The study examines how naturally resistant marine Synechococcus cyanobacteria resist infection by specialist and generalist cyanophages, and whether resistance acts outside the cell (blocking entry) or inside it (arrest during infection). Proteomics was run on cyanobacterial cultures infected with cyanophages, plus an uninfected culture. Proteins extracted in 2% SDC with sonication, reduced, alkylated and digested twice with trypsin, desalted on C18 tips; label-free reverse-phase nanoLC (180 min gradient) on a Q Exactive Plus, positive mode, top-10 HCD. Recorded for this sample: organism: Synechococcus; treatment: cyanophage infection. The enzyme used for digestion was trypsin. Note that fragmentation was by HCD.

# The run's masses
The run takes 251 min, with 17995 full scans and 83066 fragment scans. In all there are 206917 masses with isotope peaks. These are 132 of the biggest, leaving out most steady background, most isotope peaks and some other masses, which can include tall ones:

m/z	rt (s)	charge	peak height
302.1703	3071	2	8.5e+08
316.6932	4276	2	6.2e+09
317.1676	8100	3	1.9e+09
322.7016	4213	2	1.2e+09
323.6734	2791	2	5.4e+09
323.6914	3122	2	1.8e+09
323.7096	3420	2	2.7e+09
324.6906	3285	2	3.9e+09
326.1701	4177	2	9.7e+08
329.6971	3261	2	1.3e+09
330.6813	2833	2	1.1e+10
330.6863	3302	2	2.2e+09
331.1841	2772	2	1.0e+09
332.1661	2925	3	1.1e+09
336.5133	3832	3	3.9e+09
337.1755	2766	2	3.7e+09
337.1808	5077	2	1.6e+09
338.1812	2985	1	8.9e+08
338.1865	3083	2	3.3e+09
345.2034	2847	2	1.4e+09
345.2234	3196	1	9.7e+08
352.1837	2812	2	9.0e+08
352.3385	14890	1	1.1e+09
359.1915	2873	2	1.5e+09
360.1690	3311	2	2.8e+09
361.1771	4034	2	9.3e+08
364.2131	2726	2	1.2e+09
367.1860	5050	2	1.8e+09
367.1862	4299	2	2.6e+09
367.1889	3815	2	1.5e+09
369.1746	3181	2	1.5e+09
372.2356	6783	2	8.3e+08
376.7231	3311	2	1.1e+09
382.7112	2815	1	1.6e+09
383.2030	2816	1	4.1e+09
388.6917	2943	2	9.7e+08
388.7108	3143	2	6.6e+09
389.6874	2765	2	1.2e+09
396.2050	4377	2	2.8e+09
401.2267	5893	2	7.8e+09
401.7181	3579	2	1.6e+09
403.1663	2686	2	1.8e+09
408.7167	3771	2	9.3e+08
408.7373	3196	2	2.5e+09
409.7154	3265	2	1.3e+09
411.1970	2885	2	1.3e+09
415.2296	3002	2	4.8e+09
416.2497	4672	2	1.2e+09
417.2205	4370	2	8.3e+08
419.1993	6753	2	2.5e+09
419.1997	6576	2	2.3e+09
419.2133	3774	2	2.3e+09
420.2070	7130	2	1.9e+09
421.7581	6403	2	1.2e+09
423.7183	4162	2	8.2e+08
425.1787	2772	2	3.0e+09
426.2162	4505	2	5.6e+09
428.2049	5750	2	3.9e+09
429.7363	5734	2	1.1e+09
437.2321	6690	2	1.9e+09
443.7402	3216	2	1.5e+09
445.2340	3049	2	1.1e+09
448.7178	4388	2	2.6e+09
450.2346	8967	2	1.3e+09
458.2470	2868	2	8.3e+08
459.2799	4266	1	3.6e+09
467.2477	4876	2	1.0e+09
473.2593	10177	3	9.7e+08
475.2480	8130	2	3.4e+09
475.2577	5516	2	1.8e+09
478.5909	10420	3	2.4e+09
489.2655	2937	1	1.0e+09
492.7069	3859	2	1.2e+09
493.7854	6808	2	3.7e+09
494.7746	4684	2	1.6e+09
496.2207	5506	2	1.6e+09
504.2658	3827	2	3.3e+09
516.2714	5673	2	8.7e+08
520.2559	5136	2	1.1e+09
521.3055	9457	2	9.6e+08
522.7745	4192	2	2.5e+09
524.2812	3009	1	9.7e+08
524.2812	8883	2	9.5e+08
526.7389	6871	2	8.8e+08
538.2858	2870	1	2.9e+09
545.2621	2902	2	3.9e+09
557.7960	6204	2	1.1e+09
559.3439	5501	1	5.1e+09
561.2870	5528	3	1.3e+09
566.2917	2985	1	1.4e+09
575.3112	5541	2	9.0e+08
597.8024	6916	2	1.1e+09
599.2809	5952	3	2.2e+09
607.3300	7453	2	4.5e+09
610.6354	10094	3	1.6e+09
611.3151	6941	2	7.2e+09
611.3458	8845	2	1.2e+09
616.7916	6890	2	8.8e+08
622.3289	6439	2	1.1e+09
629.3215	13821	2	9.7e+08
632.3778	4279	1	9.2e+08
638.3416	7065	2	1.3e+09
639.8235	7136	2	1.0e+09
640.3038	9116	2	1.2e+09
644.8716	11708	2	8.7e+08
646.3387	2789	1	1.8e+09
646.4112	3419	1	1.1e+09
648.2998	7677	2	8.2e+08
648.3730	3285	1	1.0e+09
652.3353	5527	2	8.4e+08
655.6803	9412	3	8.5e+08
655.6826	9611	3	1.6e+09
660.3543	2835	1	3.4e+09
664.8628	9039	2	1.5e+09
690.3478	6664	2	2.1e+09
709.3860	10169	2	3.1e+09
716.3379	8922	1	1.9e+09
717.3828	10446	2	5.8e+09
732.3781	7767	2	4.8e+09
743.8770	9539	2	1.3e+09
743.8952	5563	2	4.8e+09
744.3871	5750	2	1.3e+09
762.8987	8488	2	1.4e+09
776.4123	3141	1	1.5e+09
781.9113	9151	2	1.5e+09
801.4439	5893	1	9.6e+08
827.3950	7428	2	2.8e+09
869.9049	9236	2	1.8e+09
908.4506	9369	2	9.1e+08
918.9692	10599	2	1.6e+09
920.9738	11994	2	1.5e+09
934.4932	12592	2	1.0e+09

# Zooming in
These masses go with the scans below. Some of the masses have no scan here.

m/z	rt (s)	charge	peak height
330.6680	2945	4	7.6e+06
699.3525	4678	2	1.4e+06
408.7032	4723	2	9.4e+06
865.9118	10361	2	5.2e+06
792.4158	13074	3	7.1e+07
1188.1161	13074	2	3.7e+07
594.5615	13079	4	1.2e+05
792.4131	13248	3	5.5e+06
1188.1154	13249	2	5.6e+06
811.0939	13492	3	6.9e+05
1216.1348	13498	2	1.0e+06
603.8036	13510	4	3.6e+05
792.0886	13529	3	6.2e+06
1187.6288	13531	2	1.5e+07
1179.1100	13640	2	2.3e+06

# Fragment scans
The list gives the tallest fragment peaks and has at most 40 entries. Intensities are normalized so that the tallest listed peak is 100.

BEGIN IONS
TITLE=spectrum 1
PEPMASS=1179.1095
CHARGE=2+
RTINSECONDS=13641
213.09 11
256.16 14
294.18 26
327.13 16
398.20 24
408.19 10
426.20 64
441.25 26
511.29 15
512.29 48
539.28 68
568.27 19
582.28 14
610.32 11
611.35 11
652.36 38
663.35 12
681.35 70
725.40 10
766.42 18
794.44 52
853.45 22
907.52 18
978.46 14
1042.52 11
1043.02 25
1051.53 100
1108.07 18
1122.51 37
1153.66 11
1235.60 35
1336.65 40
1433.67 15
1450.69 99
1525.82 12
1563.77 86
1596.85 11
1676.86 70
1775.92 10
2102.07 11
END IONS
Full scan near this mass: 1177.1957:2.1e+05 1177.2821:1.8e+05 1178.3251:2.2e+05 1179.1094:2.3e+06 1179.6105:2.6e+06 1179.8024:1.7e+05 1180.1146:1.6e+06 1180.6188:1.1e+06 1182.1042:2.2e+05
Call: AALPDGGVIINTLN[-17.0265]GDQNVAFFK - medium
Peak labels: 213.09 is internal PD, 256.16 is b3, 294.18 is y2, 327.13 is internal PDGG, 426.20 is internal NTLN[-17.0265], 441.25 is y3, 512.29 is y4, 539.28 is internal PDGGVI, 582.28 is b7, 611.35 is y5, 663.35 is b8-H2O, 681.35 is b8, 725.40 is y6, 794.44 is b9, 853.45 is y7, 907.52 is b10, 1042.52 is y20-H2O²⁺, 1043.02 is y20-NH3²⁺, 1051.53 is y20²⁺, 1108.07 is y21²⁺, 1122.51 is y10, 1235.60 is y11, 1336.65 is y12, 1433.67 is y13-NH3, 1450.69 is y13, 1563.77 is y14, 1676.86 is y15, 1775.92 is y16

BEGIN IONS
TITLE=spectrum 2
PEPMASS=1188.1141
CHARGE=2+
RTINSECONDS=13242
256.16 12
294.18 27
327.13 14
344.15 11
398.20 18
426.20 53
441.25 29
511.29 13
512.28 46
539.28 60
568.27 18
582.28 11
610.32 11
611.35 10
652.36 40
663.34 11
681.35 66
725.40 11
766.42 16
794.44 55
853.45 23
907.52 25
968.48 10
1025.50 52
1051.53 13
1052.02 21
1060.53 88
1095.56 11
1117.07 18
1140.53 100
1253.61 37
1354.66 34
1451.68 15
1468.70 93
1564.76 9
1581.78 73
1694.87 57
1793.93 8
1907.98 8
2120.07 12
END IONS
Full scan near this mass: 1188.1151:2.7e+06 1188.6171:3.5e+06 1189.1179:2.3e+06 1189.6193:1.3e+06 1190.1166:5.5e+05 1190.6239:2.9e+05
Call: AALPDGGVIINTLN[+0.9840]GDQNVAFFK - high
Peak labels: 256.16 is b3, 294.18 is y2, 327.13 is internal PDGG, 426.20 is internal PDGGV, 441.25 is y3, 512.28 is y4, 539.28 is internal PDGGVI, 582.28 is b7, 611.35 is y5, 663.34 is b8-H2O, 681.35 is b8, 725.40 is y6, 794.44 is b9, 853.45 is y7, 907.52 is b10, 968.48 is y8, 1025.50 is y9, 1051.53 is y20-H2O²⁺, 1052.02 is y20-NH3²⁺, 1060.53 is y20²⁺, 1117.07 is y21²⁺, 1140.53 is y10, 1253.61 is y11, 1354.66 is y12, 1451.68 is y13-NH3, 1468.70 is y13, 1564.76 is y14-NH3, 1581.78 is y14, 1694.87 is y15, 1793.93 is y16, 1907.98 is y18, 2120.07 is y20

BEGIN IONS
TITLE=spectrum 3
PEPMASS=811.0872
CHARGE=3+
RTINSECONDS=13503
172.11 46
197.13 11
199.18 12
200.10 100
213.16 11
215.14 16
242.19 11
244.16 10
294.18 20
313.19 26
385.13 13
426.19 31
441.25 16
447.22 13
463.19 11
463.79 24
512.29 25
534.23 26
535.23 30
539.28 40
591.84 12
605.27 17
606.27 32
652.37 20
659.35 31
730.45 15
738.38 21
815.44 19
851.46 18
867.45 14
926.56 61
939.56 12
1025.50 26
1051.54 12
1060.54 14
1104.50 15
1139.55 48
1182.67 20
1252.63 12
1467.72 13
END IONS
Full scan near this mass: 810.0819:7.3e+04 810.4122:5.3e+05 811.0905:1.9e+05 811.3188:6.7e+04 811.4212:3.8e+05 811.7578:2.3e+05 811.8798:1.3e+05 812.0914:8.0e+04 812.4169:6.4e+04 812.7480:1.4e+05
Compared with scan 2, this peptide measures about 56.03 Da heavier. Recurring here: that scan's y2, y3, y4 and y9.
Call: [+57.0215]-AALPDGGVIINTLNGDQNVAFFK - medium
Peak labels: 172.11 is a2, 197.13 is internal TL-H2O, 200.10 is b2, 213.16 is internal VI, 215.14 is internal TL, 294.18 is y2, 313.19 is b3, 426.19 is internal PDGGV, 441.25 is y3, 512.29 is y4, 539.28 is internal PDGGVI, 738.38 is b8, 851.46 is b9, 1025.50 is y9, 1051.54 is y20-NH3²⁺, 1139.55 is y10, 1252.63 is y11, 1467.72 is y13

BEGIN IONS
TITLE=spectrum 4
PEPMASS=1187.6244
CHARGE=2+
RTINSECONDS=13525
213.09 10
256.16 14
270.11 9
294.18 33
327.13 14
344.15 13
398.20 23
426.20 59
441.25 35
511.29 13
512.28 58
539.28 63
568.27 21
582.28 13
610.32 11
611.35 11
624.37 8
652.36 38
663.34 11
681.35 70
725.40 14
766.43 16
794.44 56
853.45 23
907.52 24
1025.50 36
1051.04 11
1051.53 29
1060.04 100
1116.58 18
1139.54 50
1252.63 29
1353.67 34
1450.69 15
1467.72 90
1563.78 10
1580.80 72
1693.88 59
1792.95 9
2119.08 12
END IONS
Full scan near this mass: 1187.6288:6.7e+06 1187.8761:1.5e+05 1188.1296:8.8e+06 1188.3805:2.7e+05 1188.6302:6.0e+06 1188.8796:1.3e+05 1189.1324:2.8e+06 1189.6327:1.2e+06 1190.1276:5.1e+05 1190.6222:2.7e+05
Relative to scan 2, the neutral mass is about 0.98 Da lighter. The peaks in common include that scan's b10, y2, y3, y4, y5, y6, y7 and y9. Moved by the same mass: scan 2's y10 to 1139.54, y11 to 1252.63, y12 to 1353.67, y13 to 1467.72, y14 to 1580.80.
Call: AALPDGGVIINTLNGDQNVAFFK - high
Peak labels: 213.09 is internal PD, 256.16 is b3, 270.11 is internal PDG, 294.18 is y2, 327.13 is internal PDGG, 426.20 is internal PDGGV, 441.25 is y3, 512.28 is y4, 539.28 is internal PDGGVI, 582.28 is b7, 611.35 is y5, 663.34 is b8-H2O, 681.35 is b8, 725.40 is y6, 794.44 is b9, 853.45 is y7, 907.52 is b10, 1025.50 is y9, 1051.04 is y20-H2O²⁺, 1051.53 is y20-NH3²⁺, 1060.04 is y20²⁺, 1116.58 is y21²⁺, 1139.54 is y10, 1252.63 is y11, 1353.67 is y12, 1450.69 is y13-NH3, 1467.72 is y13, 1563.78 is y14-NH3, 1580.80 is y14, 1693.88 is y15, 1792.95 is y16, 2119.08 is y20

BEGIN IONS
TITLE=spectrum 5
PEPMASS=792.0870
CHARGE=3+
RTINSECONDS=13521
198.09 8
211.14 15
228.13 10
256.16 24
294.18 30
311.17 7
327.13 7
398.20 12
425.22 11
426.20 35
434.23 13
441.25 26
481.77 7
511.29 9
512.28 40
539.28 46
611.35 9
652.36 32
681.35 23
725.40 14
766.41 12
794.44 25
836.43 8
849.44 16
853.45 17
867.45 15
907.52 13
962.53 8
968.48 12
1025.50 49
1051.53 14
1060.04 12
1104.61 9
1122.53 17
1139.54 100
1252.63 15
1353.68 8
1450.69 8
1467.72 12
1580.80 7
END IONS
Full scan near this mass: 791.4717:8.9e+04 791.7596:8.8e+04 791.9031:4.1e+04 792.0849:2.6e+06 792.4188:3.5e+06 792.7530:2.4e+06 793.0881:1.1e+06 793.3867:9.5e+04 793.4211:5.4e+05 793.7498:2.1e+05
The same neutral mass as scan 4, in a different charge state and at about the same time. Recurring here: scan 4's y7, y9, y10, y11, y12, y13, y14 and y20²⁺.
Call: AALPDGGVIINTLNGDQNVAFFK - high
Peak labels: 211.14 is internal LP, 228.13 is internal IN, 256.16 is b3, 294.18 is y2, 327.13 is internal PDGG, 426.20 is internal PDGGV, 441.25 is y3, 512.28 is y4, 539.28 is internal PDGGVI, 611.35 is y5, 681.35 is b8, 725.40 is y6, 794.44 is b9, 836.43 is y7-NH3, 853.45 is y7, 907.52 is b10, 968.48 is y8, 1025.50 is y9, 1051.53 is y20-NH3²⁺, 1060.04 is y20²⁺, 1104.61 is b12-H2O, 1122.53 is y10-NH3, 1139.54 is y10, 1252.63 is y11, 1353.68 is y12, 1450.69 is y13-NH3, 1467.72 is y13, 1580.80 is y14

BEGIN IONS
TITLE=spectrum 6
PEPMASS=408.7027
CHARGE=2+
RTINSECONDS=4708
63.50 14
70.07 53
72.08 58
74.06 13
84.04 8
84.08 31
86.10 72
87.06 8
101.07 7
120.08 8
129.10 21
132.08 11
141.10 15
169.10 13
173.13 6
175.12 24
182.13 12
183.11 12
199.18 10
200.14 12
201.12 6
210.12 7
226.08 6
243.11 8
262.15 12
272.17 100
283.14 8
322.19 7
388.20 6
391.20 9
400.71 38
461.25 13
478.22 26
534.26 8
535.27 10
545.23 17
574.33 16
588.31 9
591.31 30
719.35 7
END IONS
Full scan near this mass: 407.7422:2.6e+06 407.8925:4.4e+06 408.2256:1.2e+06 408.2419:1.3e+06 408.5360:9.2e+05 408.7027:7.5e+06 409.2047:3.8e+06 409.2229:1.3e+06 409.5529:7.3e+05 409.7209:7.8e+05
Call: PANFDPR - fairly high
Peak labels: 70.07 is imm(P), 87.06 is imm(N), 120.08 is imm(F), 141.10 is a2, 169.10 is b2, 175.12 is y1, 272.17 is y2, 283.14 is b3, 534.26 is y4, 545.23 is b5, 719.35 is y6

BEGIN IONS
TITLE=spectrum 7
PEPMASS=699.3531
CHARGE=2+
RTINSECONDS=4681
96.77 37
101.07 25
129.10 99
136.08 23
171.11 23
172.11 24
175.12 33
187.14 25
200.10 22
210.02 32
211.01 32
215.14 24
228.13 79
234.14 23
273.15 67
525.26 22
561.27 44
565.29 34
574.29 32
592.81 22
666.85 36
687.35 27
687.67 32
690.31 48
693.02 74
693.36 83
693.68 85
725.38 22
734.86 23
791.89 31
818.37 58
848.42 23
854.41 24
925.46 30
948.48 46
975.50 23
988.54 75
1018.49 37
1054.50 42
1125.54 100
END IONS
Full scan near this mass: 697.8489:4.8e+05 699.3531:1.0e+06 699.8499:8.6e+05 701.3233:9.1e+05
Call: SK[+57.0215]AEAESLYQSK - very low; or [+57.0215]-SKAEAESLYQSK - very low
The fragments leave the site open.
Peak labels, assuming the first: 101.07 is imm(Q), 129.10 is y1-H2O, 136.08 is imm(Y), 234.14 is y2, 273.15 is b2, 525.26 is y4, 725.38 is y6, 854.41 is y7, 925.46 is y8, 1018.49 is b9-H2O, 1054.50 is y9, 1125.54 is y10

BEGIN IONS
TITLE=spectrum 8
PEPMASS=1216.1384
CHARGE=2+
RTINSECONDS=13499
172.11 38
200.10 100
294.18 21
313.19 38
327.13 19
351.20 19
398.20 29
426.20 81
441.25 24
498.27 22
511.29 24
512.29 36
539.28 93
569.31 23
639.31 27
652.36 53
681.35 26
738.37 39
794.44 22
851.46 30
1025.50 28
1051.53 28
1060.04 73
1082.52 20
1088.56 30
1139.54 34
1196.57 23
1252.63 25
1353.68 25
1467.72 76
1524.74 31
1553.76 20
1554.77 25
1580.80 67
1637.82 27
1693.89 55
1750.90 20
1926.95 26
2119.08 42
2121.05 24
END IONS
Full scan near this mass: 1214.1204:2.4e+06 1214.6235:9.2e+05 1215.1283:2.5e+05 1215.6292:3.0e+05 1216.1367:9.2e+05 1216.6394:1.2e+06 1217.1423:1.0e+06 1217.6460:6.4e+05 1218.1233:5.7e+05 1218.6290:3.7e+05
Against scan 5, the neutral mass is about 57.02 Da heavier. Shared peaks include that scan's y4, y9, y10, y11, y12, y13, y14 and y20²⁺. Moved by the same mass: that scan's b3 to 313.19, b8 to 738.37, b9 to 851.46.
Call: [+57.0215]-AALPDGGVIINTLNGDQNVAFFK - medium
Peak labels: 172.11 is a2, 200.10 is b2, 294.18 is y2, 313.19 is b3, 327.13 is internal PDGG, 426.20 is internal PDGGV, 441.25 is y3, 512.29 is y4, 539.28 is internal PDGGVI, 639.31 is b7, 738.37 is b8, 851.46 is b9, 1025.50 is y9, 1051.53 is y20-NH3²⁺, 1060.04 is y20²⁺, 1139.54 is y10, 1252.63 is y11, 1353.68 is y12, 1467.72 is y13, 1580.80 is y14, 1693.89 is y15, 2119.08 is y20, 2121.05 is b21-NH3

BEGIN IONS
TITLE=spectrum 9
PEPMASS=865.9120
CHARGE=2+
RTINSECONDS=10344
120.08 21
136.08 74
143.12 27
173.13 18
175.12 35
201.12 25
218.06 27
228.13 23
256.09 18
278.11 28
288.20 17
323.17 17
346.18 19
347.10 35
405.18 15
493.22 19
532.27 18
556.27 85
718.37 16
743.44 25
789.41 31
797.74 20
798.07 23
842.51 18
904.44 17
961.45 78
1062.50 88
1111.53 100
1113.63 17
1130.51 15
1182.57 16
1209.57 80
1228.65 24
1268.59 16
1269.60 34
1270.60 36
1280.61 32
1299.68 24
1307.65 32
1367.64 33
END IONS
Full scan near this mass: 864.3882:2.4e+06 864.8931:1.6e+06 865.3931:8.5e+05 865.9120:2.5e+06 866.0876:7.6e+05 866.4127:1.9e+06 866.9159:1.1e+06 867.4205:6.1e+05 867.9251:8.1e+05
Call: VTYSAFTGDASVLEDR - high
Peak labels: 120.08 is imm(F), 136.08 is imm(Y), 173.13 is a2, 175.12 is y1, 201.12 is b2, 346.18 is b3-H2O, 532.27 is y4, 718.37 is y6, 789.41 is y7, 904.44 is y8, 961.45 is y9, 1062.50 is y10, 1209.57 is y11, 1280.61 is y12, 1367.64 is y13

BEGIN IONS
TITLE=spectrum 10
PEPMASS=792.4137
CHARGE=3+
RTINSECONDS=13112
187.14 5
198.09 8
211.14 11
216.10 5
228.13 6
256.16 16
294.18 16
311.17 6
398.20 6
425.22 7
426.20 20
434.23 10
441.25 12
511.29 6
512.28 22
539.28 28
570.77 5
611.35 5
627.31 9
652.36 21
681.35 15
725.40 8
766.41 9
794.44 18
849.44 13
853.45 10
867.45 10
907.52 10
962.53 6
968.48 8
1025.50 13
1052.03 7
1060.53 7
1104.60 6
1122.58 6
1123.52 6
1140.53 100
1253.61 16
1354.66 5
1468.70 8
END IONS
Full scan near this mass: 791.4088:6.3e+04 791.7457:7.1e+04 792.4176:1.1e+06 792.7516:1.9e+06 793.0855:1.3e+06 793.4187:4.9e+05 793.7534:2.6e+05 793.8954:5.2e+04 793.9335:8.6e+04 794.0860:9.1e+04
Same neutral mass as scan 2, in a different charge state, but 2 min earlier. Shared peaks include scan 2's y7, y8, y9, y10, y11, y12, y13 and y20²⁺.
Call: AALPDGGVIINTLN[+0.9840]GDQNVAFFK - high
Peak labels: 198.09 is internal NT-H2O, 211.14 is internal LP, 216.10 is internal NT, 228.13 is internal IN, 256.16 is b3, 294.18 is y2, 426.20 is internal PDGGV, 441.25 is y3, 512.28 is y4, 539.28 is internal PDGGVI, 570.77 is y10²⁺, 611.35 is y5, 627.31 is y11²⁺, 681.35 is b8, 725.40 is y6, 794.44 is b9, 853.45 is y7, 907.52 is b10, 968.48 is y8, 1025.50 is y9, 1052.03 is y20-NH3²⁺, 1060.53 is y20²⁺, 1104.60 is b12-H2O, 1140.53 is y10, 1253.61 is y11, 1354.66 is y12, 1468.70 is y13

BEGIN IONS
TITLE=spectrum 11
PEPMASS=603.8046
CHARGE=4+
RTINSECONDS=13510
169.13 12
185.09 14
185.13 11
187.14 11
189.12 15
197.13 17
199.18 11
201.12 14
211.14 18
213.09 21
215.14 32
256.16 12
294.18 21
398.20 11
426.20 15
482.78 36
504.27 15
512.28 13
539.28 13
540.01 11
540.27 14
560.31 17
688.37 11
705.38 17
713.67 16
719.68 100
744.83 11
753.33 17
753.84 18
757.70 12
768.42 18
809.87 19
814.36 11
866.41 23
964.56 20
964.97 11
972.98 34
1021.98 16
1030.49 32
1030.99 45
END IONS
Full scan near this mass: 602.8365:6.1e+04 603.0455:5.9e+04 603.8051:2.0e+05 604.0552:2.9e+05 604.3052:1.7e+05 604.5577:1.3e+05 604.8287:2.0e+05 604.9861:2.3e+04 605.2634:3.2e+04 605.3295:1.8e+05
Call: AALPDGGVIINTLNGDQNVAFFK with a potassium ion in place of a proton (+37.956 Da); the site is not settled - low
Peak labels: 256.16 is b3, 294.18 is y2, 426.20 is internal PDGGV, 512.28 is y4, 539.28 is internal PDGGVI, 540.01 is y20⁴⁺, 540.27 is y20⁴⁺ 13C, 744.83 is y13-NH3²⁺, 753.33 is y13²⁺, 753.84 is y13²⁺ 13C, 809.87 is y14²⁺, 866.41 is y15²⁺, 972.98 is y18²⁺, 1021.98 is y19-NH3²⁺, 1030.49 is y19²⁺, 1030.99 is y19²⁺ 13C

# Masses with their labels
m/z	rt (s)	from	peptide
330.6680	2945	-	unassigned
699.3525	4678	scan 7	SK[+57.0215]AEAESLYQSK (only a guess)
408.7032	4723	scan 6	PANFDPR
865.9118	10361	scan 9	VTYSAFTGDASVLEDR
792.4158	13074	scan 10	AALPDGGVIINTLN[+0.9840]GDQNVAFFK
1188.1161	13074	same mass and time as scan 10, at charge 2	AALPDGGVIINTLN[+0.9840]GDQNVAFFK
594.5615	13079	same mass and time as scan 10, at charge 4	AALPDGGVIINTLN[+0.9840]GDQNVAFFK
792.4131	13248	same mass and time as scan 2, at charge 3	AALPDGGVIINTLN[+0.9840]GDQNVAFFK
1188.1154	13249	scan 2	AALPDGGVIINTLN[+0.9840]GDQNVAFFK
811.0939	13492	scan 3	[+57.0215]-AALPDGGVIINTLNGDQNVAFFK (uncertain)
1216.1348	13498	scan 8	[+57.0215]-AALPDGGVIINTLNGDQNVAFFK (uncertain)
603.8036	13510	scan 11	AALPDGGVIINTLNGDQNVAFFK and a potassium ion in place of a proton (+37.956 Da), position not fixed by the fragments (only a guess)
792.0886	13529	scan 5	AALPDGGVIINTLNGDQNVAFFK
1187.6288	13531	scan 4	AALPDGGVIINTLNGDQNVAFFK
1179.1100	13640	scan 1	AALPDGGVIINTLN[-17.0265]GDQNVAFFK (uncertain)